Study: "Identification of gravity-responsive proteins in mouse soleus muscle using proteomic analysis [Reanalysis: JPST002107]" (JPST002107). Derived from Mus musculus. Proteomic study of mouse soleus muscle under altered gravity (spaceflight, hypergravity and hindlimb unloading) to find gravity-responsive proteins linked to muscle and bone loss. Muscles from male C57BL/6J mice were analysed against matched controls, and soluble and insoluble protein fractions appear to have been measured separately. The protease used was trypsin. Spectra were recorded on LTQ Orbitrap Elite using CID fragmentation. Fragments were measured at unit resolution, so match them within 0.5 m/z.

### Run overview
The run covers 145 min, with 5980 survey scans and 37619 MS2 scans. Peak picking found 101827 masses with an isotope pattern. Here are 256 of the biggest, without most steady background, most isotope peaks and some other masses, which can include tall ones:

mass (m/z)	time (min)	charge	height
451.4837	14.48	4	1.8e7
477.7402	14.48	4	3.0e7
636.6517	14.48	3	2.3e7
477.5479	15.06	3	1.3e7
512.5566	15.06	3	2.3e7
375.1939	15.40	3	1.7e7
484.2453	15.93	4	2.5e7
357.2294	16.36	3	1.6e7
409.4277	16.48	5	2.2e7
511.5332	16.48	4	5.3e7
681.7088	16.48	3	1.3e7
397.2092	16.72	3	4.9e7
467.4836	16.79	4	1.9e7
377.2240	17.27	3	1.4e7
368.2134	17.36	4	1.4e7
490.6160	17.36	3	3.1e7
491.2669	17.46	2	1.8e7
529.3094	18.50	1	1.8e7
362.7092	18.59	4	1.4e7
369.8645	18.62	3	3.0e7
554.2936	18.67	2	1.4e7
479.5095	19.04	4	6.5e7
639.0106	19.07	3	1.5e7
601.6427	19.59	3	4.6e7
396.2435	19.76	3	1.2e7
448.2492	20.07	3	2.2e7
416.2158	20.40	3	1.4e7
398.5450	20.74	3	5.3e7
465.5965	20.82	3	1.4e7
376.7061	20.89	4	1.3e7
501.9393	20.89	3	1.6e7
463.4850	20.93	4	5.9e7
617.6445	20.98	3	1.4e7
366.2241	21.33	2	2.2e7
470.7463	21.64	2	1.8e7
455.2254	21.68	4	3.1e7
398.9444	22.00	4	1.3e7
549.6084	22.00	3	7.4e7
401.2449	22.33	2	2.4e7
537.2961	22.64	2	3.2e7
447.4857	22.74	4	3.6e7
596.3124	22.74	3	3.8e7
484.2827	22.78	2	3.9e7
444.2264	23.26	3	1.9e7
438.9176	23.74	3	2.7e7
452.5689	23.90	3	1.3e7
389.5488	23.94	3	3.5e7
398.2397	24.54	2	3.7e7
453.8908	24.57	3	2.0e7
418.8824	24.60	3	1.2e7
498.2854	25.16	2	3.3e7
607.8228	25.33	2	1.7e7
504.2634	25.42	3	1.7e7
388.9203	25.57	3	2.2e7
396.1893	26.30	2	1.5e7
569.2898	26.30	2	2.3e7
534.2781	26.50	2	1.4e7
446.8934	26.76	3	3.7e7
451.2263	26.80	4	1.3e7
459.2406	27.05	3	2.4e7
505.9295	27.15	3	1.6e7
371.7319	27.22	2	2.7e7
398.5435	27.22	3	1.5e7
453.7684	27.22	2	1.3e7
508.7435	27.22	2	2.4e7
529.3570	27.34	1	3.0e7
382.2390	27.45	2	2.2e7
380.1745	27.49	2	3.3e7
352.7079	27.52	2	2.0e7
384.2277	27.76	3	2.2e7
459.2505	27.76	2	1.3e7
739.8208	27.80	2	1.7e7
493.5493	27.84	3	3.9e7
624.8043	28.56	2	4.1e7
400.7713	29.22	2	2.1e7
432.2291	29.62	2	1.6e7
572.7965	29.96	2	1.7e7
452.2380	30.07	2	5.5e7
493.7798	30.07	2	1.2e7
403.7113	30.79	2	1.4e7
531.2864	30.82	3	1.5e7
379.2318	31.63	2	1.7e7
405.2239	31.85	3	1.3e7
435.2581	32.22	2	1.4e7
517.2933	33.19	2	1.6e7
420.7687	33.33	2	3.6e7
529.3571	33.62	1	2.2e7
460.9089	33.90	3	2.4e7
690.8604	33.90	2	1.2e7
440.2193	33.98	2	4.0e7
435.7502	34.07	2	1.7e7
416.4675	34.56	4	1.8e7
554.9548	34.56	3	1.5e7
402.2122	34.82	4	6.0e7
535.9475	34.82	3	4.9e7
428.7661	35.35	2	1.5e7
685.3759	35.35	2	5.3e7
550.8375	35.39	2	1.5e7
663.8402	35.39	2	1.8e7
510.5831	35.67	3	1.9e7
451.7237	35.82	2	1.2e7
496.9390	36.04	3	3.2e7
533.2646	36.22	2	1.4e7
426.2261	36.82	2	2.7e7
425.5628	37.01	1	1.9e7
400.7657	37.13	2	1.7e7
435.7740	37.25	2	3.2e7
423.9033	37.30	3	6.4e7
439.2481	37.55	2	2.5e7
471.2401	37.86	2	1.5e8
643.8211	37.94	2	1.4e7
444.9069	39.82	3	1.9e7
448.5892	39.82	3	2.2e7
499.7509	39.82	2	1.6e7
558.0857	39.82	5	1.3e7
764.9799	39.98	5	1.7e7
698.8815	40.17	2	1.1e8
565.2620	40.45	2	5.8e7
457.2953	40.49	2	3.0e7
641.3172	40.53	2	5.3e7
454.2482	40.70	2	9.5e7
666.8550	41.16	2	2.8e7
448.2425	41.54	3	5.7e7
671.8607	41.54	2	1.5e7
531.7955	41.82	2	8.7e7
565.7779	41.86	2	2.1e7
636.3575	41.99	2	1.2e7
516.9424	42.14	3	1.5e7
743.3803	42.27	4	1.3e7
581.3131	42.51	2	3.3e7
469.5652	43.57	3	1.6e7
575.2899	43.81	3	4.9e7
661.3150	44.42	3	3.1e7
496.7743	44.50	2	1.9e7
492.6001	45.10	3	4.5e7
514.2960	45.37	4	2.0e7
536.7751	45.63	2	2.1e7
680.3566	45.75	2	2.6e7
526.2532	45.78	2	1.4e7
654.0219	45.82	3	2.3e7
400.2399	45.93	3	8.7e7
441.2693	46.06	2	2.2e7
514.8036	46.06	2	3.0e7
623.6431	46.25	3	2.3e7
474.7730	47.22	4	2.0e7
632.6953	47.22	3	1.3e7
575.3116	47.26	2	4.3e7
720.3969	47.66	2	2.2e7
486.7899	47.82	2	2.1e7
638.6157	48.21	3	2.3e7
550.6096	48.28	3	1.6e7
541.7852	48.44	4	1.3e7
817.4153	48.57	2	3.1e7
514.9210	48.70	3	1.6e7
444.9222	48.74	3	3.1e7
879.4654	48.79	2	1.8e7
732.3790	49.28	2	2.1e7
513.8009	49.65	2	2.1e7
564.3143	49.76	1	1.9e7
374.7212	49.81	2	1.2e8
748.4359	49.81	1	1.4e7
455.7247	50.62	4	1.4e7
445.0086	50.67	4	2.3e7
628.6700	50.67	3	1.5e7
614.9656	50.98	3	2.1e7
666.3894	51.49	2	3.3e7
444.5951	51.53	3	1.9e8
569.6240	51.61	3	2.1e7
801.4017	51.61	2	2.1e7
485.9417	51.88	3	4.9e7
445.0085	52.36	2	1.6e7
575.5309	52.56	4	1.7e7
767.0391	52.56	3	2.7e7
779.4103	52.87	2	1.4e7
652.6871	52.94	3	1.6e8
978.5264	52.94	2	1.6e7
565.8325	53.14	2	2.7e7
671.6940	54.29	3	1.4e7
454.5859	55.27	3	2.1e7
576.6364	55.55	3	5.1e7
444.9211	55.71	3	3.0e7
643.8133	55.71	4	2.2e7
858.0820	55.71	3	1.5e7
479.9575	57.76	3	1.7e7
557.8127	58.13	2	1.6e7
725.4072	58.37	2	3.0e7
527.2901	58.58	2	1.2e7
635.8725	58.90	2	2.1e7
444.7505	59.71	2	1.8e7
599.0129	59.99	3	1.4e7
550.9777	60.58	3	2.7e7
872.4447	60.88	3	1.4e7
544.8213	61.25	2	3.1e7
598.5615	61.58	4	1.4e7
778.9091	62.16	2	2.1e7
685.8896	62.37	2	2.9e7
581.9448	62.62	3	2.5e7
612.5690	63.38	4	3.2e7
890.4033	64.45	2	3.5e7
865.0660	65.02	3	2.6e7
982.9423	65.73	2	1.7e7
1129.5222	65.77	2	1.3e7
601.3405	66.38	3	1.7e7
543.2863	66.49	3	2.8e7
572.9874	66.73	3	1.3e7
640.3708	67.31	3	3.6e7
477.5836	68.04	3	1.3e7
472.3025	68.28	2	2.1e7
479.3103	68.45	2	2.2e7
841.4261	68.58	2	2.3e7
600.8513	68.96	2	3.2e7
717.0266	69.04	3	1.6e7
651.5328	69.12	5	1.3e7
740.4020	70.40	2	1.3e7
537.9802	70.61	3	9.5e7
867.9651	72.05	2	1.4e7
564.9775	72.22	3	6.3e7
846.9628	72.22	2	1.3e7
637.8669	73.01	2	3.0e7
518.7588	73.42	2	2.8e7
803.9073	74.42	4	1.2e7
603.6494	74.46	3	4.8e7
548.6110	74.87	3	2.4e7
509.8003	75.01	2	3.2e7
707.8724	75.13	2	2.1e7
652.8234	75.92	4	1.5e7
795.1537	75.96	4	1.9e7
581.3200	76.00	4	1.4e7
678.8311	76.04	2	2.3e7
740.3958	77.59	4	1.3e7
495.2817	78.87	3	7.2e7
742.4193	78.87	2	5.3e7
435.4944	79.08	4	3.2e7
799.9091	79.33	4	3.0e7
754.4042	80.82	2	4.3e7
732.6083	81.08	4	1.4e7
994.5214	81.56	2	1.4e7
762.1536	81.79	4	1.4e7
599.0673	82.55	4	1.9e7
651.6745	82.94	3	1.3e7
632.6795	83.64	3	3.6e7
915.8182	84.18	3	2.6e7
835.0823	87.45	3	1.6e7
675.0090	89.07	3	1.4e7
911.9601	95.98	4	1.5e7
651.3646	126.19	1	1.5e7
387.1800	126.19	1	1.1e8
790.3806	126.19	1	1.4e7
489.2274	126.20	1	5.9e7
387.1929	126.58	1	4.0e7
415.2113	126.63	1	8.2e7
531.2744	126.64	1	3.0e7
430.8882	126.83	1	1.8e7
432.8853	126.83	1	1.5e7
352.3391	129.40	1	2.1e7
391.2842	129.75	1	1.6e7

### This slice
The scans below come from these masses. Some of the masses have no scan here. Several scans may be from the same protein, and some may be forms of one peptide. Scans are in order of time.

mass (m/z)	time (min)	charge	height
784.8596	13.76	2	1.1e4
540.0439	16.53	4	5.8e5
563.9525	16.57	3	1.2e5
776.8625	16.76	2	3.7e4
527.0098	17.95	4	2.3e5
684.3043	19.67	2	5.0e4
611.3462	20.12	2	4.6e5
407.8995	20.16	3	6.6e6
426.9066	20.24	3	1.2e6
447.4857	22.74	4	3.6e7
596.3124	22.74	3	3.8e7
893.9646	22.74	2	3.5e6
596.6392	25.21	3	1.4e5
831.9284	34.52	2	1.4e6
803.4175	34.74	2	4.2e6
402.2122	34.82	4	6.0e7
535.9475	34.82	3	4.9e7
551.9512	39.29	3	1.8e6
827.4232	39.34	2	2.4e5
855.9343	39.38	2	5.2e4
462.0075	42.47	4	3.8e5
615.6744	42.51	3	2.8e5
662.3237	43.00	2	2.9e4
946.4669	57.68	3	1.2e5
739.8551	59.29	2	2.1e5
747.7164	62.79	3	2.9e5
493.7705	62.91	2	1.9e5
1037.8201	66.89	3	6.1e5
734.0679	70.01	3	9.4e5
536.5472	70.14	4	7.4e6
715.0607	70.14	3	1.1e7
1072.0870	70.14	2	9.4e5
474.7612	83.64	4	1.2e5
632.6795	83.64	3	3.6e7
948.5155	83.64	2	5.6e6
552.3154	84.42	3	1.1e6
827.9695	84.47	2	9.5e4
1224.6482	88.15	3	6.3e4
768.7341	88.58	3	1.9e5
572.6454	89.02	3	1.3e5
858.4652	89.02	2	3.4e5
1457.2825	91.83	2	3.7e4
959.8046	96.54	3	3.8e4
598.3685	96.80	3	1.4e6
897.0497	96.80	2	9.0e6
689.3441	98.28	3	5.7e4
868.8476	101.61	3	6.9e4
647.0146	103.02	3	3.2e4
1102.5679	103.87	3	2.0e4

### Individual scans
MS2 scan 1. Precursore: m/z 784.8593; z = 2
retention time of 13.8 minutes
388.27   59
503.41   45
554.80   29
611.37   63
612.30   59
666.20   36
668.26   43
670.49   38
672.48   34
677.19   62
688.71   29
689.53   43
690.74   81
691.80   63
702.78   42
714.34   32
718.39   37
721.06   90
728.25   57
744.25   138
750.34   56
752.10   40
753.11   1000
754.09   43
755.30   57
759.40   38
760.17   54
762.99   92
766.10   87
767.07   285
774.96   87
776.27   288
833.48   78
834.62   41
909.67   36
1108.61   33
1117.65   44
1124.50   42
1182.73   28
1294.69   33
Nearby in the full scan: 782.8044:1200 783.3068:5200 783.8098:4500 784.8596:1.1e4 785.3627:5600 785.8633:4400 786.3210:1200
Peptide: SEEDM(+15.99)KGSE(+57.02)DLKK
Confidence in the match: toss-up, 50%
Alternative assignments: SEEDM(+15.99)KGSED(+57.02)LKK - long shot, 10%; SEEDM(+15.99)K(+57.02)GSEDLKK - long shot, 10%; SEEDM(+15.99)KGSEDLK(+57.02)K - long shot, 5%; other - long shot, 25%
Localization is not certain.
Marked peaks for the leading candidate: 388.27 is y3; 503.41 is y4; 554.80 is y9 2+; 672.48 is y5-NH3; 689.53 is y5; 718.39 is b6-H2O; 759.40 is y6-NH3; 833.48 is y7; 834.62 is y7 isotope; 1108.61 is y9; 1294.69 is b11

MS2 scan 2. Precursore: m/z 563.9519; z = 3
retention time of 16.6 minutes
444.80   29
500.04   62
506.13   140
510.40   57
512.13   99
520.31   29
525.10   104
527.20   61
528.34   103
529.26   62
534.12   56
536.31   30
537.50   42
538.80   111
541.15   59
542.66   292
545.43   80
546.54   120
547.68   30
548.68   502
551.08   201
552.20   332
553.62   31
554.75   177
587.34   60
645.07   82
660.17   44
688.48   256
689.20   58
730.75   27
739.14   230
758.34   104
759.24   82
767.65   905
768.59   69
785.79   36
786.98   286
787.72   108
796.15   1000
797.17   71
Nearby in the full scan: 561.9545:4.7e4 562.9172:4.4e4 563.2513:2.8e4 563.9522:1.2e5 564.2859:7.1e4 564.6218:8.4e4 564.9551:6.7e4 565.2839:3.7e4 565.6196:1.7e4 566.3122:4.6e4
Peptide: VGGTSDVE(+57.02)VNEKKDR
Confidence in the match: toss-up, 40%
Alternative assignments: VGGTSDVEVNEK(+57.02)KDR - long shot, 10%; VGGTSDVEVNEKK(+57.02)DR - long shot, 10%; VGGTSDVEVNE(+57.02)KKDR - long shot, 10%; other - long shot, 30%
Localization is not certain.
Marked peaks for the leading candidate: 444.80 is y7 2+; 506.13 is b14 3+ or y13-H2O 3+; 512.13 is y13 3+; 528.34 is y4-H2O; 546.54 is y4; 547.68 is y4 isotope; 587.34 is y9 2+; 645.07 is y10 2+; 688.48 is y11 2+; 739.14 is y12 2+; 758.34 is b14 2+ or y13-H2O 2+; 767.65 is y13 2+; 796.15 is y14 2+

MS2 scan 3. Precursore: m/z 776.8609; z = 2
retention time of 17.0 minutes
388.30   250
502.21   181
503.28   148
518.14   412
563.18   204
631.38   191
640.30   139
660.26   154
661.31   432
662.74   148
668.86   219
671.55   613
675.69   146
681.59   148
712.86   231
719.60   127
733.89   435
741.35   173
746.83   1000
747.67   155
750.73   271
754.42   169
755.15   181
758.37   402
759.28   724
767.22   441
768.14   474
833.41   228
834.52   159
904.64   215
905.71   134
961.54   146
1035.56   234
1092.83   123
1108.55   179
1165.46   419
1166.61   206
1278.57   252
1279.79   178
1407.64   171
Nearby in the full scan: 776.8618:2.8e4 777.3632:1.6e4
Peptide: (+57.02)-SEEDMKGSEDLKK
Confidence in the match: likely, 70%
Alternative assignments: other - long shot, 30%
Marked peaks: 388.30 is y3; 518.14 is b4; 759.28 is b6-H2O; 768.14 is precursor-H2O 2+; 904.64 is y8; 905.71 is y8 isotope; 1035.56 is y9; 1165.46 is b10; 1166.61 is b10 isotope; 1278.57 is b11

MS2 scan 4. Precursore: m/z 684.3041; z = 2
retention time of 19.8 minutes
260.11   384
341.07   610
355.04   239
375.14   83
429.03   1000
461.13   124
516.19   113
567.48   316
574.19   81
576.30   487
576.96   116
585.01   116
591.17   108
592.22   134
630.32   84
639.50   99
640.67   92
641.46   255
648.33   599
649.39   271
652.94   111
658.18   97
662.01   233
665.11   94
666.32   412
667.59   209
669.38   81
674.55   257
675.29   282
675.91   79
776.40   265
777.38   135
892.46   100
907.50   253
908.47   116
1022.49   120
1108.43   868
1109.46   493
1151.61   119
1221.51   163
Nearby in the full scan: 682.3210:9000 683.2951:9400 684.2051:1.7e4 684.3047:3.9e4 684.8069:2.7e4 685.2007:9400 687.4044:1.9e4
Peptide: SEEDMKGSEDLK
Confidence in the match: near certain, 99%
Alternative assignments: none in contention
Marked peaks: 260.11 is y2; 375.14 is y3; 461.13 is b4; 567.48 is y10-H2O 2+; 574.19 is b5-H2O; 576.30 is y10 2+; 591.17 is y5; 592.22 is b5; 630.32 is y6-H2O; 648.33 is y6; 649.39 is y6 isotope; 675.29 is precursor-H2O 2+; 776.40 is y7; 907.50 is y8; 908.47 is y8 isotope; 1022.49 is y9; 1108.43 is b10; 1109.46 is b10 isotope; 1151.61 is y10; 1221.51 is b11

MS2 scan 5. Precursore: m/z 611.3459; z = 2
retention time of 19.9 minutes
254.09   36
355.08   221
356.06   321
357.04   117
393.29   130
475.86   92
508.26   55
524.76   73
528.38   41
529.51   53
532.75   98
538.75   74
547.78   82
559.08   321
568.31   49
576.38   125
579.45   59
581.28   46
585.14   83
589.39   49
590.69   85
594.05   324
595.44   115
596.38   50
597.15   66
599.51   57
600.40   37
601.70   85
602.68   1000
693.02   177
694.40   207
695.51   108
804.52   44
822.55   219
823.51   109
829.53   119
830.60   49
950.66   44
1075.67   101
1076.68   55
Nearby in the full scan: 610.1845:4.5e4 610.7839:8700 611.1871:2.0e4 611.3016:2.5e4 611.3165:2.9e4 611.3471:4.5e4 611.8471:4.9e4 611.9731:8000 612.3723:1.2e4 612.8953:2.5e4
Peptide: ASIKKGEDFVK
Confidence in the match: near certain, 99%
Alternative assignments: none in contention
Marked peaks: 254.09 is b3-H2O; 393.29 is y3; 475.86 is y8 2+; 508.26 is y4; 528.38 is b5; 568.31 is b6-NH3; 602.68 is precursor-H2O 2+; 694.40 is y6; 695.51 is y6 isotope; 804.52 is y7-H2O; 822.55 is y7; 823.51 is y7 isotope; 829.53 is b8; 830.60 is b8 isotope; 950.66 is y8; 1075.67 is b10; 1076.68 is b10 isotope

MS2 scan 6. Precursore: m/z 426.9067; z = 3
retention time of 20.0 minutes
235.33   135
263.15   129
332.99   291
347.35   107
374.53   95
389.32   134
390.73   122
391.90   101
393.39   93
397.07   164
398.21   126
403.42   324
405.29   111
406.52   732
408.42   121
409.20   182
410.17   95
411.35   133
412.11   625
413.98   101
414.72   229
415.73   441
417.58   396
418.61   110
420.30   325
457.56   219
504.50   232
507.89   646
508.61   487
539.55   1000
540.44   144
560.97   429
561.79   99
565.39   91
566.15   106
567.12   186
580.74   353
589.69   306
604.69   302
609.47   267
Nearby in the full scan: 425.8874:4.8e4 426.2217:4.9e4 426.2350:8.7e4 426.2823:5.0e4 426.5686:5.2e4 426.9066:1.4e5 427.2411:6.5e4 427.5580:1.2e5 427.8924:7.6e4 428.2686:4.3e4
Peptide: unidentified

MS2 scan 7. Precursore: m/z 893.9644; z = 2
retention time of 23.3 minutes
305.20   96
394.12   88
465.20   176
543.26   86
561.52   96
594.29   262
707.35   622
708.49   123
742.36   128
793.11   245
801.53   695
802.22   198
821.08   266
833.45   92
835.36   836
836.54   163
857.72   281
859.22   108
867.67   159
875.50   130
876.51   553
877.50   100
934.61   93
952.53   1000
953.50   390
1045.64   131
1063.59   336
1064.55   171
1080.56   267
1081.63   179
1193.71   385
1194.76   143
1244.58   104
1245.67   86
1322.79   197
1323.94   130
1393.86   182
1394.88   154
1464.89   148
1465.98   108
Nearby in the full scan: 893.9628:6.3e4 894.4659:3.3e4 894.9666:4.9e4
Peptide: GQHAAEIQPLAQSHATK
Confidence in the match: near certain, 99%
Alternative assignments: none in contention
Marked peaks: 305.20 is b3-H2O; 394.12 is b4; 465.20 is b5; 543.26 is y5; 594.29 is b6; 707.35 is b7; 708.49 is b7 isotope; 742.36 is y7; 801.53 is y15 2+; 821.08 is b16 2+; 835.36 is b8; 836.54 is b8 isotope; 934.61 is y9-H2O; 952.53 is y9; 953.50 is y9 isotope; 1045.64 is b10; 1063.59 is y10-NH3; 1064.55 is y10-NH3 isotope; 1080.56 is y10; 1081.63 is y10 isotope; 1193.71 is y11; 1194.76 is y11 isotope; 1244.58 is b12; 1245.67 is b12 isotope; 1322.79 is y12; 1323.94 is y12 isotope; 1393.86 is y13; 1394.88 is y13 isotope; 1464.89 is y14; 1465.98 is y14 isotope

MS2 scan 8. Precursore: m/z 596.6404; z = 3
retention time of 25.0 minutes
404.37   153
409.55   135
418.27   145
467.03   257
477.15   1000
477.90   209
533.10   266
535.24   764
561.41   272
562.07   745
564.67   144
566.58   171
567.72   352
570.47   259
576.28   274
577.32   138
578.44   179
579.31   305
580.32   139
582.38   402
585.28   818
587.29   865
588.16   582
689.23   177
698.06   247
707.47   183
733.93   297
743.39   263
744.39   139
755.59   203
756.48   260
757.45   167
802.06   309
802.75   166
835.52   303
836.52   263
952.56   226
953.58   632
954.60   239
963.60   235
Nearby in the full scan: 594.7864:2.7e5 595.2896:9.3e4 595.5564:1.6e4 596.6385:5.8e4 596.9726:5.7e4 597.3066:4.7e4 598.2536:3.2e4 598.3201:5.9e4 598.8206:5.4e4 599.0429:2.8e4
Peptide: GQHAAEIQPLAQ(+0.98)SHATK
Confidence in the match: long shot, 25%
Alternative assignments: other - likely, 75%
Marked peaks: 418.27 is b8 2+; 467.03 is b9 2+; 477.15 is y9 2+; 535.24 is y15 3+; 576.28 is b6-H2O; 577.32 is b6-H2O isotope; 698.06 is y13 2+; 707.47 is b7; 743.39 is y7; 744.39 is y7 isotope; 802.06 is y15 2+; 835.52 is b8; 953.58 is y9; 954.60 is y9 isotope

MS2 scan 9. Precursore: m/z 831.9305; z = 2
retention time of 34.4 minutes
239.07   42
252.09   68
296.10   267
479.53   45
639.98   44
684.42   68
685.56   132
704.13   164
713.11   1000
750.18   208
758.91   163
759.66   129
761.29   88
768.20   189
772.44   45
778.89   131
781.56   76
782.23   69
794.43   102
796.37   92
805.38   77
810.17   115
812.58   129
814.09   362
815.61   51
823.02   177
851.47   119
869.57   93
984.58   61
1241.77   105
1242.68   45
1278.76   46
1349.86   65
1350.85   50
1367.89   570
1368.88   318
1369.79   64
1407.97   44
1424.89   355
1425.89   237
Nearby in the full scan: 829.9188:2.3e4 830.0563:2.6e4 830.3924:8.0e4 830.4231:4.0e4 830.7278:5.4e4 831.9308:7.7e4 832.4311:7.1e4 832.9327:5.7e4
Peptide: THPETLDK(+57.02)FDKFK
Confidence in the match: toss-up, 40%
Alternative assignments: THPETLD(+57.02)KFDKFK - long shot, 25%; other - long shot, 35%
Localization is not certain.
Marked peaks for the leading candidate: 239.07 is b2; 684.42 is y5; 685.56 is b11 2+; 704.13 is y11-H2O 2+; 713.11 is y11 2+; 750.18 is b12-H2O 2+; 758.91 is b12 2+; 772.44 is y12-H2O 2+; 781.56 is y12 2+; 794.43 is b7; 823.02 is precursor-H2O 2+; 851.47 is y6-H2O; 869.57 is y6; 984.58 is y7; 1241.77 is b10; 1242.68 is b10 isotope; 1407.97 is y11-NH3; 1424.89 is y11; 1425.89 is y11 isotope

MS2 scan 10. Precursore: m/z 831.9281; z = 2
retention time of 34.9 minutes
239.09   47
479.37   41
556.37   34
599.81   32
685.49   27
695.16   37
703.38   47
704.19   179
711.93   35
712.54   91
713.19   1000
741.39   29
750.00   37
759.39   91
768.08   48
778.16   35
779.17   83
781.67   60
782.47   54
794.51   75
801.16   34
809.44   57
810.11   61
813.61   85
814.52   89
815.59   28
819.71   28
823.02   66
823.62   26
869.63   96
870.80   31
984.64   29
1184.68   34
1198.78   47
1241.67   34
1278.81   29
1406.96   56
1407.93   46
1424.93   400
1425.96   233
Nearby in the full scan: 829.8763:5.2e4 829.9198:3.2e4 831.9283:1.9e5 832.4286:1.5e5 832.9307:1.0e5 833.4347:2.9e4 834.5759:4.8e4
Peptide: no peptide assigned

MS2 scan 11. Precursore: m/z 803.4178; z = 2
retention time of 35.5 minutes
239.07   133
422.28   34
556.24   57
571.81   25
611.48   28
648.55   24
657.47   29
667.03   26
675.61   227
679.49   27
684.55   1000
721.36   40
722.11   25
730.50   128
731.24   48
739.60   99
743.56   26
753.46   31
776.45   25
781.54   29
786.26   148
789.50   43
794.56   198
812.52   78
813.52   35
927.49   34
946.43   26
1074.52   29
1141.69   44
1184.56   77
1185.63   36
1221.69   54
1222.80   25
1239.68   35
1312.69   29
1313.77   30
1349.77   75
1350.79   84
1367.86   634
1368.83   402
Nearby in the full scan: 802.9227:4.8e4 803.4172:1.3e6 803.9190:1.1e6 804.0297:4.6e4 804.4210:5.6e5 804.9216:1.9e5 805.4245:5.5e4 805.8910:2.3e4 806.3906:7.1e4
Peptide: THPETLDKFDKFK
Confidence in the match: near certain, 99%
Alternative assignments: none in contention
Marked peaks: 239.07 is b2; 422.28 is y3; 675.61 is y11-H2O 2+; 679.49 is b6; 684.55 is y5 or y11 2+; 730.50 is b12 2+; 776.45 is b7-H2O; 812.52 is y6; 813.52 is y6 isotope; 927.49 is y7; 1141.69 is y9; 1184.56 is b10; 1185.63 is b10 isotope; 1312.69 is b11; 1313.77 is b11 isotope; 1349.77 is y11-H2O; 1350.79 is y11-NH3; 1367.86 is y11; 1368.83 is y11 isotope

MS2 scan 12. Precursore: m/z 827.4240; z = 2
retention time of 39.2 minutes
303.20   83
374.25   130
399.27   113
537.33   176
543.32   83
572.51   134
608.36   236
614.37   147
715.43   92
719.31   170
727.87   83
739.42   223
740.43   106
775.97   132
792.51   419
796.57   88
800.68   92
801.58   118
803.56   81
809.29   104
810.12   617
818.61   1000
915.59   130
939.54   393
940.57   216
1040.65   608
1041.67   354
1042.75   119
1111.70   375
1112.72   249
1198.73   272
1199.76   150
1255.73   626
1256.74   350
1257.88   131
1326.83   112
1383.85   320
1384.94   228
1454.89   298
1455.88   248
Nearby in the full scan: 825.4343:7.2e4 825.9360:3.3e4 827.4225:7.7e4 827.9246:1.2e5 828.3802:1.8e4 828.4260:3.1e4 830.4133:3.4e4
Peptide: AKAGAGSATLSMAYAGAR
Confidence in the match: near certain, 99%
Alternative assignments: none in contention
Marked peaks: 303.20 is y3; 374.25 is y4; 399.27 is b5; 537.33 is y5; 543.32 is b7; 608.36 is y6; 614.37 is b8; 715.43 is b9; 727.87 is y16 2+; 739.42 is y7; 740.43 is y7 isotope; 818.61 is precursor-H2O 2+; 915.59 is b11; 939.54 is y9; 940.57 is y9 isotope; 1040.65 is y10; 1041.67 is y10 isotope; 1111.70 is y11; 1112.72 is y11 isotope; 1198.73 is y12; 1199.76 is y12 isotope; 1255.73 is y13; 1256.74 is y13 isotope; 1326.83 is y14; 1383.85 is y15; 1384.94 is y15 isotope; 1454.89 is y16; 1455.88 is y16 isotope

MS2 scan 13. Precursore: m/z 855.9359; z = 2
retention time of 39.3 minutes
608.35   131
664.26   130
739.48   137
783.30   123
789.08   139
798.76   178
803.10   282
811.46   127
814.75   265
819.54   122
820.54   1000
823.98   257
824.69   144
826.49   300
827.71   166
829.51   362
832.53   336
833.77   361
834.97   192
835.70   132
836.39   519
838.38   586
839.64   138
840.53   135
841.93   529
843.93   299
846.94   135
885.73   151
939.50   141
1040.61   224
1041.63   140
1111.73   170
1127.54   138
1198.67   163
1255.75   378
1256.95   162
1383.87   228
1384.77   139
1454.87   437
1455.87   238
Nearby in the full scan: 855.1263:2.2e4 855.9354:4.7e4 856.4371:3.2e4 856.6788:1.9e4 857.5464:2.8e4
Peptide: (+57.02)-AKAGAGSATLSMAYAGAR
Confidence in the match: toss-up, 40%
Alternative assignments: AK(+57.02)AGAGSATLSMAYAGAR - long shot, 35%; other - long shot, 25%
Localization is not certain.
Marked peaks for the leading candidate: 608.35 is y6; 739.48 is y7; 826.49 is y8; 846.94 is precursor-H2O 2+; 885.73 is b10; 939.50 is y9; 1040.61 is y10; 1041.63 is y10 isotope; 1111.73 is y11; 1198.67 is y12; 1255.75 is y13; 1383.87 is y15; 1384.77 is y15 isotope; 1454.87 is y16; 1455.87 is y16 isotope

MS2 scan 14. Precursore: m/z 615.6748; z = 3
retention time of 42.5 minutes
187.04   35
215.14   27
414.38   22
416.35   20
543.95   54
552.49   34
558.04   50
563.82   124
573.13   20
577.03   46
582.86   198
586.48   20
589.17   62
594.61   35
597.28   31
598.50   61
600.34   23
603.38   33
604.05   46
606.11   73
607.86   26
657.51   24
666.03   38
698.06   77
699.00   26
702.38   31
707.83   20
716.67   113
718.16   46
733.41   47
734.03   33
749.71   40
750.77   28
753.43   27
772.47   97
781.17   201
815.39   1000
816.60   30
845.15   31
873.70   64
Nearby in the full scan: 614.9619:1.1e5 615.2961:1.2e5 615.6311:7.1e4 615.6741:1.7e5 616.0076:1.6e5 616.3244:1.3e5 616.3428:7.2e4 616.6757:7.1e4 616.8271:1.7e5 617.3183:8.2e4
Peptide: VGKETVQTTEDQILKR
Confidence in the match: near certain, 99%
Alternative assignments: none in contention
Marked peaks: 414.38 is b4; 416.35 is y3; 552.49 is y9 2+; 563.82 is y14 3+; 582.86 is y15 3+; 597.28 is b6-NH3; 657.51 is y5; 666.03 is y11 2+; 716.67 is y12 2+; 772.47 is y6; 781.17 is y13 2+; 815.39 is a8; 845.15 is y14 2+; 873.70 is y15 2+

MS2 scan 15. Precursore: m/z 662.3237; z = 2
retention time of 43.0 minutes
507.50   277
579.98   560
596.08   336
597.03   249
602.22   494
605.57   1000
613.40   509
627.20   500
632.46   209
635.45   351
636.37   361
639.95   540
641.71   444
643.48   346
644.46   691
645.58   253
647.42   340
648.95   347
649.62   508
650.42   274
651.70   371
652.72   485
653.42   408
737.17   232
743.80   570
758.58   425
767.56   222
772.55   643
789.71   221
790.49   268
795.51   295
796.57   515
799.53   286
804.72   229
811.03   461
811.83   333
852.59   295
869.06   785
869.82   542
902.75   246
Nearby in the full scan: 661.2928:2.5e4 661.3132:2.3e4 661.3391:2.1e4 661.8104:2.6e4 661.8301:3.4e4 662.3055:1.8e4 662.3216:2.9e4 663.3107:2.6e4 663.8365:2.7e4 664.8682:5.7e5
Peptide: no peptide assigned

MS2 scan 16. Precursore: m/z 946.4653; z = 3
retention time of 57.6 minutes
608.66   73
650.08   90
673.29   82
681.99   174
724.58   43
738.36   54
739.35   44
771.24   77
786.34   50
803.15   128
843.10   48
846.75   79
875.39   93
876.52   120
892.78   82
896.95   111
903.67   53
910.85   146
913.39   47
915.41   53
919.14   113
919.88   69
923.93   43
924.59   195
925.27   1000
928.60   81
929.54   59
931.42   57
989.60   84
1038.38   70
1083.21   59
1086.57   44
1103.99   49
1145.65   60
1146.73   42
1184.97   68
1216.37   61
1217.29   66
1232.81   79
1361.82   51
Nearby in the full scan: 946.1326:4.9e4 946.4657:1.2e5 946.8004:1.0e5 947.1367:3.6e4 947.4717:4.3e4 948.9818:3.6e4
Peptide: TREGNDLYHEM(+15.99)IESGVINLKDATSK as its M+1 isotope
Confidence in the match: likely, 80%
Alternative assignments: other - long shot, 20%
Marked peaks: 673.29 is b6; 786.34 is b7; 803.15 is b13 2+ or y15-NH3 2+; 876.52 is y8; 915.41 is b16-H2O 2+; 924.59 is b16 2+; 931.42 is b8-H2O; 989.60 is y9; 1086.57 is b9; 1145.65 is y11; 1146.73 is y11 isotope; 1232.81 is y12; 1361.82 is y13

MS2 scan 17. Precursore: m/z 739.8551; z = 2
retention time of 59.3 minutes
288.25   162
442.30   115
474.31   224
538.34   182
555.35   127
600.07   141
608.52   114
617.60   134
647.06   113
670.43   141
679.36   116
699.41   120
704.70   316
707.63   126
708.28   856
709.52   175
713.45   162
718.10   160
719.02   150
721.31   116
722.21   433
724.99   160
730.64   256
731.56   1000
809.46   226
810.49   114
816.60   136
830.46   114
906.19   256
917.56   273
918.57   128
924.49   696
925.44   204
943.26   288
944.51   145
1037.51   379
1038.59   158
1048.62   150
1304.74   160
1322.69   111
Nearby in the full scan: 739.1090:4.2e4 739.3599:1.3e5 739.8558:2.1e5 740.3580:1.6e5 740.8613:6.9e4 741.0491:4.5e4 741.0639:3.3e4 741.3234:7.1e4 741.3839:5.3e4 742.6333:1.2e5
Peptide: APSWIDTGLSEM(+15.99)R
Confidence in the match: very likely, 85%
Alternative assignments: other - long shot, 15%
Marked peaks: 442.30 is b4; 538.34 is y4; 555.35 is b5; 647.06 is y11-H2O 2+; 670.43 is b6; 704.70 is y12 2+; 708.28 is y6; 809.46 is y7; 924.49 is y8; 925.44 is y8 isotope; 1037.51 is y9; 1038.59 is y9 isotope; 1304.74 is b12

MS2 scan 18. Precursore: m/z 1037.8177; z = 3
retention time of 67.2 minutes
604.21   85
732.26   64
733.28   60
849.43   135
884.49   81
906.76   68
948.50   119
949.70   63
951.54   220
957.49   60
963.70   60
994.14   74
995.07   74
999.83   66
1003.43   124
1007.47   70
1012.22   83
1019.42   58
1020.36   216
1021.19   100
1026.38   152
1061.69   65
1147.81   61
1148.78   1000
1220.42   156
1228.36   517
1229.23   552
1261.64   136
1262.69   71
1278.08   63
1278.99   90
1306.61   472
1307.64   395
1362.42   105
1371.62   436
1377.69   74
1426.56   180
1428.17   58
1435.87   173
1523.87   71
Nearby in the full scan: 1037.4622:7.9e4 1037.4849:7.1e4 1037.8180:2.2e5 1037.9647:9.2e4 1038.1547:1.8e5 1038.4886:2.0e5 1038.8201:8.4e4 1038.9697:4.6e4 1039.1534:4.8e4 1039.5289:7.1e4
Peptide: NQQEGVC(+57.02)PEGSIDN(+0.98)SPVKWC(+57.02)ALSHLER
Confidence in the match: likely, 70%
Alternative assignments: other - long shot, 30%
Marked peaks: 849.43 is y14 2+; 963.70 is y16 2+; 999.83 is y26 3+; 1007.47 is y17 2+; 1148.78 is y20 2+; 1228.36 is y21 2+; 1278.08 is y22 2+; 1306.61 is y23 2+; 1362.42 is y24-H2O 2+; 1371.62 is y24 2+; 1426.56 is y25-H2O 2+ or y25-NH3 2+

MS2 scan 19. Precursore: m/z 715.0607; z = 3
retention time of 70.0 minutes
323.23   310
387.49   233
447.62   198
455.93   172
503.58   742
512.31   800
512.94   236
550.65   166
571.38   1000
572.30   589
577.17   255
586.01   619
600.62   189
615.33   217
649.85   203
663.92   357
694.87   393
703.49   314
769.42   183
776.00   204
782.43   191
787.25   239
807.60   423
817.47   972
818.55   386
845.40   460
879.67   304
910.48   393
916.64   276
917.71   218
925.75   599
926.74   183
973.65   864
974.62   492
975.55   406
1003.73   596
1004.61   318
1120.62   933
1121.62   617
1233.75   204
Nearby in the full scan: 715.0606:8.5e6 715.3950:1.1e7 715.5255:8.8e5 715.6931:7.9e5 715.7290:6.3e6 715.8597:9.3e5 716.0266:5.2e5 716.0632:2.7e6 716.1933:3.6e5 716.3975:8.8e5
Peptide: HGVYNPNKIFGVTTLDIVR
Confidence in the match: near certain, 99%
Alternative assignments: none in contention
Marked peaks: 387.49 is y3; 455.93 is b8 2+; 512.31 is b9 2+; 571.38 is b5; 586.01 is b10 2+; 615.33 is y5; 663.92 is b12 2+; 782.43 is b7; 787.25 is y14 2+; 817.47 is y7; 818.55 is y7 isotope; 910.48 is b8; 916.64 is y8; 925.75 is y16 2+; 973.65 is y9; 974.62 is y9 isotope; 1003.73 is y18 2+; 1120.62 is y10; 1121.62 is y10 isotope; 1233.75 is y11

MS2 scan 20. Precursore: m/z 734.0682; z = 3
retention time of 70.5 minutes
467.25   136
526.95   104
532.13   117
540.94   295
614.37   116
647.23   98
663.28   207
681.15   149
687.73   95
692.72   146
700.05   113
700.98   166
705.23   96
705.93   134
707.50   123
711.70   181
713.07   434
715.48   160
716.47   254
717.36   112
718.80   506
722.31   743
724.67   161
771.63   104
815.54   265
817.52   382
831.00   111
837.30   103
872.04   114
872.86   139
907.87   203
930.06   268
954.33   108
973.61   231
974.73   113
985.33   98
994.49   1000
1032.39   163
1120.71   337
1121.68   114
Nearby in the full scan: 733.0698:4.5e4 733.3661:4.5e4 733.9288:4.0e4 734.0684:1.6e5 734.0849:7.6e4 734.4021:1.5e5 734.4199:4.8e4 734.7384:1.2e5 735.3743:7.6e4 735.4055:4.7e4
Relative to scan 19, this peptide measures about 57.02 Da heavier. The peaks in common include that scan's y7, y9 and y10. Moved by the same mass, divided by the ion's charge: that scan's b9 2+ to 540.94, b10 2+ to 614.37, b12 2+ to 692.72, y14 2+ to 815.54, y16 2+ to 954.33.
Peptide: HGVYNPNK(+57.02)IFGVTTLDIVR
Confidence in the match: likely, 65%
Alternative assignments: other - long shot, 35%
Marked peaks: 540.94 is b9 2+; 614.37 is b10 2+; 692.72 is b12 2+; 716.47 is y6; 717.36 is y6 isotope; 815.54 is y14 2+; 817.52 is y7; 872.86 is y15 2+; 907.87 is b16 2+; 954.33 is y16 2+; 973.61 is y9; 974.73 is y9 isotope; 1032.39 is y18 2+; 1120.71 is y10; 1121.68 is y10 isotope

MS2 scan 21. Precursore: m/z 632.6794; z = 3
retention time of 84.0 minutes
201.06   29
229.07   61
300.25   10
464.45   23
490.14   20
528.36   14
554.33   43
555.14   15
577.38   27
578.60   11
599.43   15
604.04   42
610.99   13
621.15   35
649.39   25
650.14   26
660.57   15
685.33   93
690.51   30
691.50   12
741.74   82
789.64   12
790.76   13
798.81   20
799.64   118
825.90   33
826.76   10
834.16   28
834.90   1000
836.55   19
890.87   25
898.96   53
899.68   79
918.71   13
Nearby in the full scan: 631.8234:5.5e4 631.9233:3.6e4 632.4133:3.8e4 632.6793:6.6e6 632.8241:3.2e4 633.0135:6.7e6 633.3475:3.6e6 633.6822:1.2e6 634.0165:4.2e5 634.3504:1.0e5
Peptide: VEADLAGHGQEVLIGLFK
Confidence in the match: near certain, 99%
Alternative assignments: none in contention
Marked peaks: 201.06 is a2; 229.07 is b2; 464.45 is y4; 554.33 is b11 2+; 577.38 is y5; 604.04 is b12 2+; 621.15 is y11 2+; 649.39 is y12 2+; 685.33 is y13 2+; 690.51 is y6; 691.50 is y6 isotope; 741.74 is y14 2+; 834.90 is y16 2+; 898.96 is y17 2+

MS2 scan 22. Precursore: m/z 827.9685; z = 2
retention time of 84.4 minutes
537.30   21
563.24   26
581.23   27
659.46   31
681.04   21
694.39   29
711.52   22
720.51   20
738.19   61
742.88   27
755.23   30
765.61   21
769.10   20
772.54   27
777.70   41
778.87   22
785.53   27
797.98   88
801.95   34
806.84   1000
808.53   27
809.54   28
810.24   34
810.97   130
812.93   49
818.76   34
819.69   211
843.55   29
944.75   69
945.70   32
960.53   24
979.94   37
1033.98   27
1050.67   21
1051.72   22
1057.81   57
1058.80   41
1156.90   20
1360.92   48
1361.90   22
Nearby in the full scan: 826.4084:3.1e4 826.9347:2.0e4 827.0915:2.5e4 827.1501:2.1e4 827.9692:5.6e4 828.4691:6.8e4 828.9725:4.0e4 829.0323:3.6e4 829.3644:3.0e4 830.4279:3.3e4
Peptide: (+43.01)-HGC(+57.02)TVLTALGTILKK
Confidence in the match: very likely, 85%
Alternative assignments: other - long shot, 15%
Marked peaks: 659.46 is y6; 772.54 is y7; 819.69 is precursor-NH3 2+; 843.55 is y8; 944.75 is y9; 945.70 is y9 isotope; 1057.81 is y10; 1058.80 is y10 isotope; 1156.90 is y11

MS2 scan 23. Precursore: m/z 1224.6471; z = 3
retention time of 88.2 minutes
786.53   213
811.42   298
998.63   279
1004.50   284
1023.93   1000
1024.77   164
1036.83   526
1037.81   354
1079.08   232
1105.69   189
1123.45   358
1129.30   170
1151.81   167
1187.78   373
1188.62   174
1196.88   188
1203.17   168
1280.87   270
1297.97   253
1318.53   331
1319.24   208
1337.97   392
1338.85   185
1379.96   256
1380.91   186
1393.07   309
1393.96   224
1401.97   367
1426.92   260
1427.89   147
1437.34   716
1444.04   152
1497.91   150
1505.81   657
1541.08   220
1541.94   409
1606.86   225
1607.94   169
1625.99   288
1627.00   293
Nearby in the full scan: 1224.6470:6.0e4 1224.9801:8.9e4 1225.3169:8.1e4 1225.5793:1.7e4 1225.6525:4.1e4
Peptide: SSLATMAHAQSLVEAQPN(+0.98)VDKLVEDHLAVQSLIR
Confidence in the match: toss-up, 50%
Alternative assignments: SSLATMAHAQSLVEAQ(+0.98)PNVDKLVEDHLAVQSLIR - long shot, 15%; other - long shot, 35%
Localization is not certain.
Marked peaks for the leading candidate: 786.53 is y7; 811.42 is y14 2+; 998.63 is b10; 1004.50 is y27 3+; 1036.83 is y9; 1037.81 is y9 isotope; 1105.69 is y30 3+; 1129.30 is y31 3+ or b32 3+; 1151.81 is y10; 1187.78 is b23-H2O 2+ or y21 2+; 1196.88 is b23 2+; 1280.87 is y11; 1297.97 is b13; 1318.53 is b25 2+; 1337.97 is y24 2+; 1379.96 is y12; 1380.91 is y12 isotope; 1393.07 is y25-H2O 2+; 1401.97 is y25 2+; 1426.92 is b14; 1427.89 is b14 isotope; 1437.34 is y26 2+; 1444.04 is b27 2+; 1497.91 is b15; 1505.81 is y27 2+; 1606.86 is y29 2+; 1625.99 is b16; 1627.00 is b16 isotope

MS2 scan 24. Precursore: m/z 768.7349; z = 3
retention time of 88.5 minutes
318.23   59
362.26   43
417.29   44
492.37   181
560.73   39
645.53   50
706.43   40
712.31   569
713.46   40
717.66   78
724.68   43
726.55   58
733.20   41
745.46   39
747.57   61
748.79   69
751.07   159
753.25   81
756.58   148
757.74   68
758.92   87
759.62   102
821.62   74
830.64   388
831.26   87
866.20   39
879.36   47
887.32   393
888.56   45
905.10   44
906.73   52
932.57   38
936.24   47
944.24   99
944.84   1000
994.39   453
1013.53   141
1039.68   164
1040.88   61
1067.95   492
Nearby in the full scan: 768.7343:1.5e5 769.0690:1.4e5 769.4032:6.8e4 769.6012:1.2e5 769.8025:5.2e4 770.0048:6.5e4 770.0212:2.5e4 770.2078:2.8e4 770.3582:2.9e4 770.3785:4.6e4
Peptide: AVFVDLEPTVIDEIRN(+0.98)GPYR
Confidence in the match: toss-up, 40%
Alternative assignments: other - toss-up, 60%
Marked peaks: 318.23 is b3; 417.29 is b4; 492.37 is y4; 560.73 is y9 2+; 645.53 is b6; 712.31 is y18 3+; 717.66 is y12 2+; 830.64 is y14 2+; 887.32 is y15 2+; 944.84 is y16 2+; 994.39 is y17 2+; 1067.95 is y18 2+

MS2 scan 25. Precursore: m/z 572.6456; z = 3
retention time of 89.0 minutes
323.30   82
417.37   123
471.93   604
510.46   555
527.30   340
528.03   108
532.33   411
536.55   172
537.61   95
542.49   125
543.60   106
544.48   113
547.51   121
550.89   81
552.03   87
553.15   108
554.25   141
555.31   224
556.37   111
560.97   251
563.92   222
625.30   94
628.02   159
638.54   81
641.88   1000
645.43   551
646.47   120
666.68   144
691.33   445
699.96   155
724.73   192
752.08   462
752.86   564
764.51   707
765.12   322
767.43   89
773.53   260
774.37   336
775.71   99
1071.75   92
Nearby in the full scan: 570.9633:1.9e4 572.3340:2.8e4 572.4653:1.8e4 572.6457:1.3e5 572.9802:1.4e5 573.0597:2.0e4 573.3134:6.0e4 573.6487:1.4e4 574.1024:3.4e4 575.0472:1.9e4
Peptide: AVFVDLEPTVIDEIR
Confidence in the match: near certain, 99%
Alternative assignments: none in contention
Marked peaks: 323.30 is y5 2+ or b6 2+; 417.37 is y3 or b4; 471.93 is y8 2+; 527.30 is b10-H2O 2+ or y9-H2O 2+; 532.33 is y4 or b5; 536.55 is y9 2+ or b10 2+; 645.43 is y5 or b6; 699.96 is y12 2+; 773.53 is y13 2+; 774.37 is b7; 1071.75 is y9 or b10

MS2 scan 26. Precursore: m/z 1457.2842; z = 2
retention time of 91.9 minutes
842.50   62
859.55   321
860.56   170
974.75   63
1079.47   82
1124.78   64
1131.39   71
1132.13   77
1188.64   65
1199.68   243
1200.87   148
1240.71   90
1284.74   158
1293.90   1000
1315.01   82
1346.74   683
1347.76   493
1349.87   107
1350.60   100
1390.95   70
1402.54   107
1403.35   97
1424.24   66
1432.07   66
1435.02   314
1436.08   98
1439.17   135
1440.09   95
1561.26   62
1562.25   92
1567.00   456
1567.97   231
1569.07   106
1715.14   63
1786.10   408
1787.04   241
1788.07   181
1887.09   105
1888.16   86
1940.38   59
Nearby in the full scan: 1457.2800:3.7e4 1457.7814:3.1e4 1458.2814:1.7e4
Peptide: TIIPLISQC(+57.02)TPKVDFPQDQLATLTGR as its M+1 isotope
Confidence in the match: toss-up, 50%
Alternative assignments: TIIPLISQ(+0.98)C(+57.02)TPKVDFPQDQLATLTGR - toss-up, 40%
Either deamidation, or the instrument picked a heavier isotope.
Marked peaks for the leading candidate: 842.50 is y8-NH3; 859.55 is y8; 860.56 is y8 isotope; 974.75 is y9; 1199.68 is y11; 1200.87 is y11 isotope; 1346.74 is y12; 1347.76 is y12 isotope; 1349.87 is y24 2+; 1567.00 is b14; 1567.97 is b14 isotope; 1786.10 is y16; 1787.04 is y16 isotope; 1887.09 is y17; 1888.16 is y17 isotope

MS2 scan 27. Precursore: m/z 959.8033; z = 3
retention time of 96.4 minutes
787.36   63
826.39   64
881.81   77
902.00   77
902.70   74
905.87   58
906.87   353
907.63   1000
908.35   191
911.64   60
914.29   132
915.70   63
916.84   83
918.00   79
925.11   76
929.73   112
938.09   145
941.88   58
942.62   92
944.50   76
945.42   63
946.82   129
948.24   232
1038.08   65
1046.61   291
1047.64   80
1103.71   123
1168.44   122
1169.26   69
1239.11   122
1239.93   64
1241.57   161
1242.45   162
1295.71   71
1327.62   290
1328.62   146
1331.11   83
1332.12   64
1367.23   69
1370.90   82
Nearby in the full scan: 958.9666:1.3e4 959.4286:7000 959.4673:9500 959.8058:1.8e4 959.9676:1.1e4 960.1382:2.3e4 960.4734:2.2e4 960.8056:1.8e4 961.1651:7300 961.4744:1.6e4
Peptide: HSGDFGADAQGAMSK(+57.02)ALELFRNDIAAK
Confidence in the match: long shot, 15%
Alternative assignments: HSGDFGADAQGAM(+57.02)SKALELFRNDIAAK - long shot, 5%; HSGDFGADAQGAMSKALE(+57.02)LFRNDIAAK - long shot, 5%; other - likely, 75%
Localization is not certain.
Marked peaks for the leading candidate: 906.87 is b18-H2O 2+; 914.29 is y26 3+; 946.82 is y17 2+; 1103.71 is y20 2+; 1241.57 is y23 2+; 1327.62 is y25 2+; 1331.11 is b25 2+; 1370.90 is y26 2+

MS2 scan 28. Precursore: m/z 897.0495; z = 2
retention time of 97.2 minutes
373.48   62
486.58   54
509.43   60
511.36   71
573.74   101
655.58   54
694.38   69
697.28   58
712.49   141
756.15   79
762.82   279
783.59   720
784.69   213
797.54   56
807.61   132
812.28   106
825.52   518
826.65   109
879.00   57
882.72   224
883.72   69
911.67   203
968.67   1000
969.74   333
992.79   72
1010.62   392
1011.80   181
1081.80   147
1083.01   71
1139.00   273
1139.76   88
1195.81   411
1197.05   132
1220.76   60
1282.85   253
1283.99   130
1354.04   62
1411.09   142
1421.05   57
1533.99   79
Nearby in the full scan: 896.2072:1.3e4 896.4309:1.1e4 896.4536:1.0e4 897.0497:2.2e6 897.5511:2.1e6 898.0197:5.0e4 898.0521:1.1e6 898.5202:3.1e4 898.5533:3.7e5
Peptide: VAVLGASGGIGQPLSLLLK
Confidence in the match: near certain, 99%
Alternative assignments: none in contention
Marked peaks: 373.48 is y3; 486.58 is y4; 511.36 is b6; 655.58 is b8; 694.38 is b9-H2O; 712.49 is b9; 762.82 is y16 2+; 783.59 is y7; 784.69 is y7 isotope; 797.54 is a10; 807.61 is b10-H2O; 812.28 is y17 2+; 825.52 is b10; 826.65 is b10 isotope; 882.72 is b11; 883.72 is b11 isotope; 911.67 is y8; 968.67 is y9; 969.74 is y9 isotope; 992.79 is b12-H2O; 1010.62 is b12; 1011.80 is b12 isotope; 1081.80 is y10; 1195.81 is y12; 1220.76 is b14; 1282.85 is y13; 1283.99 is y13 isotope; 1354.04 is y14; 1411.09 is y15; 1421.05 is b16; 1533.99 is b17

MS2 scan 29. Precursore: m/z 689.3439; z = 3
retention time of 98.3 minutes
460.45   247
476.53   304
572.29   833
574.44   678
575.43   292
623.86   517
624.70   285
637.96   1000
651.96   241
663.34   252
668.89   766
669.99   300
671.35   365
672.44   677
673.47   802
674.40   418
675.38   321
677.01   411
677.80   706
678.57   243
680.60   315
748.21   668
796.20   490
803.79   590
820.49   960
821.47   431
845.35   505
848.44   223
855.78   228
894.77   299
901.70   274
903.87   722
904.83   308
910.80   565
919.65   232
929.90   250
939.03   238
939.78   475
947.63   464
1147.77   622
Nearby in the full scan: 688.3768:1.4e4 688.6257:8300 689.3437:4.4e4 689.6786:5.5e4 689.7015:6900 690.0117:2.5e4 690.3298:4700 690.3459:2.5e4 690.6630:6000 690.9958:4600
Peptide: GAAMVGSDMVVTVEFTNPLK
Confidence in the match: very likely, 90%
Alternative assignments: none in contention
Marked peaks: 460.45 is b10 2+; 574.44 is y10 2+ or b7; 623.86 is y11 2+; 671.35 is b8-H2O; 748.21 is b15 2+; 820.49 is b9; 821.47 is b9 isotope; 848.44 is y7; 855.78 is b17 2+; 919.65 is b10; 947.63 is y8; 1147.77 is y10

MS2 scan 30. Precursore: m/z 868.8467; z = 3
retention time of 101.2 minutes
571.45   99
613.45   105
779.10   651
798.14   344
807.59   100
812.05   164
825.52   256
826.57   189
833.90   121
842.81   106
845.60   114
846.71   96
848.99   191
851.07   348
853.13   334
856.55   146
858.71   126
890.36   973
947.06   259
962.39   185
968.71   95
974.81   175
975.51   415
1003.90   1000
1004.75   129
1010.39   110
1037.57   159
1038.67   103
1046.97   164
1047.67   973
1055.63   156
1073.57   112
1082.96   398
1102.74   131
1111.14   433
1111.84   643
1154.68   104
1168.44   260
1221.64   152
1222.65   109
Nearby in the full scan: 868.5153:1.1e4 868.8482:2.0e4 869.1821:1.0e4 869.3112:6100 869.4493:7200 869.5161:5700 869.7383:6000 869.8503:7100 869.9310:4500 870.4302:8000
Peptide: VAVLGASGGIGQPLSLLLK(+58.01)NSPLVSR
Confidence in the match: long shot, 30%
Alternative assignments: other - likely, 70%
Marked peaks: 571.45 is y5; 779.10 is y23 3+; 798.14 is y14 2+; 825.52 is b10; 890.36 is y16 2+; 947.06 is y17 2+; 975.51 is y18 2+; 1003.90 is y19 2+; 1010.39 is b12; 1047.67 is y20 2+; 1082.96 is y21 2+; 1111.84 is y22 2+; 1168.44 is y23 2+

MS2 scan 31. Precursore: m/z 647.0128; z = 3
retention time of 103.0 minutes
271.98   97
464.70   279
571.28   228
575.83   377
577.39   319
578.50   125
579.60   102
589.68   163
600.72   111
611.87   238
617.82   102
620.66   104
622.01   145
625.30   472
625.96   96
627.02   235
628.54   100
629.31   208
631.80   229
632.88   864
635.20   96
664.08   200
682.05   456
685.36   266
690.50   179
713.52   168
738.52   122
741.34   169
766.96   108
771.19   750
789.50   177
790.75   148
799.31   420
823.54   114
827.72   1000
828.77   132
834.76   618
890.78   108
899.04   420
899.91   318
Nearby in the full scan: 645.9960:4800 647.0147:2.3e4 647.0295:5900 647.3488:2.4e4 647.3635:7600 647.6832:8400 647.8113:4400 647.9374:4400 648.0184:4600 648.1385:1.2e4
Compared with scan 21, the neutral mass is about 43.00 Da heavier. Shared peaks include that scan's y5, y6, y13 2+, y14 2+, y16 2+ and y17 2+. Shifted by that mass, divided by the ion's charge: that scan's b11 2+ to 575.83, b12 2+ to 625.30.
Peptide: (+43.01)-VEADLAGHGQEVLIGLFK
Confidence in the match: likely, 80%
Alternative assignments: other - long shot, 20%
Marked peaks: 571.28 is b5; 575.83 is b11 2+; 577.39 is y5; 578.50 is y5 isotope; 611.87 is y11-H2O 2+; 625.30 is b12 2+; 682.05 is b13 2+; 685.36 is y13 2+; 690.50 is y6; 738.52 is b14 2+; 741.34 is y14 2+; 766.96 is b15 2+; 789.50 is y7; 799.31 is y15 2+; 823.54 is b16 2+; 834.76 is y16 2+; 899.04 is y17 2+

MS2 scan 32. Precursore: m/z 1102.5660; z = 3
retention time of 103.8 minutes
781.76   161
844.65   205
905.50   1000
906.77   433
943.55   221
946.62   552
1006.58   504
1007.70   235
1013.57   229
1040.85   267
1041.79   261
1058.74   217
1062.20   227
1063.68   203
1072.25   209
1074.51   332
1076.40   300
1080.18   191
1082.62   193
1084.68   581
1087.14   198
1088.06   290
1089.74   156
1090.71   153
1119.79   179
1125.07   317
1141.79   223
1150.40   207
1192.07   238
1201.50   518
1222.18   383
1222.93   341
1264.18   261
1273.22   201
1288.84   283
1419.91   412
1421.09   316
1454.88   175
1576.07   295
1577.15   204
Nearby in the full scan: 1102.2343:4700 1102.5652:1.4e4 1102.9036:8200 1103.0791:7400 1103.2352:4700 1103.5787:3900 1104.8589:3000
Peptide: LEAFTQATPVPLEFVQQAQSLTPQDYNLR as its M+1 isotope
Confidence in the match: long shot, 30%
Alternative assignments: LEAFTQATPVPLEFVQQAQ(+0.98)SLTPQDYNLR - long shot, 10%; LEAFTQATPVPLEFVQ(+0.98)QAQSLTPQDYNLR - long shot, 10%; LEAFTQATPVPLEFVQQ(+0.98)AQSLTPQDYNLR - long shot, 10%; other - toss-up, 40%
Marked peaks for the leading candidate: 905.50 is y7; 1006.58 is y8; 1007.70 is y8 isotope; 1058.74 is b10; 1084.68 is b20-H2O 2+; 1119.79 is y9; 1150.40 is b21 2+; 1222.18 is y21 2+

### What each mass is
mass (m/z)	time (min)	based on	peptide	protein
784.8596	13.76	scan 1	SEEDM(+15.99)KGSE(+57.02)DLKK (uncertain)	Mb, if the peptide is right
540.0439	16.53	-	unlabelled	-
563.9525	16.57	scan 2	VGGTSDVE(+57.02)VNEKKDR (only a guess)	Hspd1, if the peptide is right
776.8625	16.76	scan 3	(+57.02)-SEEDMKGSEDLKK (uncertain)	Mb, if the peptide is right
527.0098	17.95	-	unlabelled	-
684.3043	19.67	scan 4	SEEDMKGSEDLK	Mb
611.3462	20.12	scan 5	ASIKKGEDFVK	Mdh2
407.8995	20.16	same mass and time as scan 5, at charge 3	ASIKKGEDFVK	Mdh2
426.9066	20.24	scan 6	unlabelled	-
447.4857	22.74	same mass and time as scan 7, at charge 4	GQHAAEIQPLAQSHATK	Mb
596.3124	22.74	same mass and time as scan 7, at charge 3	GQHAAEIQPLAQSHATK	Mb
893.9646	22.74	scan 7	GQHAAEIQPLAQSHATK	Mb
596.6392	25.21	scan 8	GQHAAEIQPLAQ(+0.98)SHATK (only a guess)	Mb, if the peptide is right
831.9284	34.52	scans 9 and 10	THPETLDK(+57.02)FDKFK (only a guess)	Mb, if the peptide is right
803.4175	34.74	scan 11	THPETLDKFDKFK	Mb
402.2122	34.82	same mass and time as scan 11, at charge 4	THPETLDKFDKFK	Mb
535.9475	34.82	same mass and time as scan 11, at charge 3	THPETLDKFDKFK	Mb
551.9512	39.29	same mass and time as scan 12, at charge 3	AKAGAGSATLSMAYAGAR	Mdh2
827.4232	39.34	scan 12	AKAGAGSATLSMAYAGAR	Mdh2
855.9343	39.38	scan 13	(+57.02)-AKAGAGSATLSMAYAGAR (only a guess)	Mdh2, if the peptide is right
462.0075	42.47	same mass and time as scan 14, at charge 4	VGKETVQTTEDQILKR	Vcl
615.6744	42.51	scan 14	VGKETVQTTEDQILKR	Vcl
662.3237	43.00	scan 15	unlabelled	-
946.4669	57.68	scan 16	TREGNDLYHEM(+15.99)IESGVINLKDATSK as its M+1 isotope (uncertain)	Atp5f1b, if the peptide is right
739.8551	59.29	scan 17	APSWIDTGLSEM(+15.99)R	Cryab
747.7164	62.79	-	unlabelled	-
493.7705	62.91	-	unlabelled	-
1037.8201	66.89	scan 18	NQQEGVC(+57.02)PEGSIDN(+0.98)SPVKWC(+57.02)ALSHLER (uncertain)	Tf, if the peptide is right
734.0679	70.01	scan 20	HGVYNPNK(+57.02)IFGVTTLDIVR (uncertain)	Mdh2, if the peptide is right
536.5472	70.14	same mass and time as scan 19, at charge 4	HGVYNPNKIFGVTTLDIVR	Mdh2
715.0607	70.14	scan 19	HGVYNPNKIFGVTTLDIVR	Mdh2
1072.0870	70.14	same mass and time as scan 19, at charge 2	HGVYNPNKIFGVTTLDIVR	Mdh2
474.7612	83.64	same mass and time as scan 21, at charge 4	VEADLAGHGQEVLIGLFK	Mb
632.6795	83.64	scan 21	VEADLAGHGQEVLIGLFK	Mb
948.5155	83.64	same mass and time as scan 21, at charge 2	VEADLAGHGQEVLIGLFK	Mb
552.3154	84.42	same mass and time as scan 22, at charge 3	(+43.01)-HGC(+57.02)TVLTALGTILKK	Mb
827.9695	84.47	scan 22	(+43.01)-HGC(+57.02)TVLTALGTILKK	Mb
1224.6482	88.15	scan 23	SSLATMAHAQSLVEAQPN(+0.98)VDKLVEDHLAVQSLIR (only a guess)	Ogdh, if the peptide is right
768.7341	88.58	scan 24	AVFVDLEPTVIDEIRN(+0.98)GPYR (only a guess)	Tuba4a, if the peptide is right
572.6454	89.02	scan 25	AVFVDLEPTVIDEIR	Tuba4a
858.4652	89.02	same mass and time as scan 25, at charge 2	AVFVDLEPTVIDEIR	Tuba4a
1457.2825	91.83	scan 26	TIIPLISQC(+57.02)TPKVDFPQDQLATLTGR as its M+1 isotope (uncertain)	Mdh2
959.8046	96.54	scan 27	HSGDFGADAQGAMSK(+57.02)ALELFRNDIAAK (only a guess)	Mb, if the peptide is right
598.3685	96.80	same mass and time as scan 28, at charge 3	VAVLGASGGIGQPLSLLLK	Mdh2
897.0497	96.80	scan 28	VAVLGASGGIGQPLSLLLK	Mdh2
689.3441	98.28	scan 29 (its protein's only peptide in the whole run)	GAAMVGSDMVVTVEFTNPLK	F13a1 (rests on one peptide)
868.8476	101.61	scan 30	VAVLGASGGIGQPLSLLLK(+58.01)NSPLVSR (only a guess)	Mdh2, if the peptide is right
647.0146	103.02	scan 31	(+43.01)-VEADLAGHGQEVLIGLFK (uncertain)	Mb, if the peptide is right
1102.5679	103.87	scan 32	LEAFTQATPVPLEFVQQAQSLTPQDYNLR as its M+1 isotope (only a guess)	Prrc1, if the peptide is right

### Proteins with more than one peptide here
- Scans 4, 7, 11, 21 and 22: 5 peptides of Myoglobin (Mb, P04247). These scans cover residues 18-48, 52-63, 65-79 and 81-97 of its 154 residues. Scans 1, 3, 8, 9, 27 and 31 may belong here too.
- Scans 5, 12, 19, 26 and 28: 5 peptides of Malate dehydrogenase, mitochondrial (Mdh2, P08249). These scans cover residues 27-45, 158-176, 204-229, 240-257 and 325-335 of its 338 residues. Scans 13, 20 and 30 may belong here too.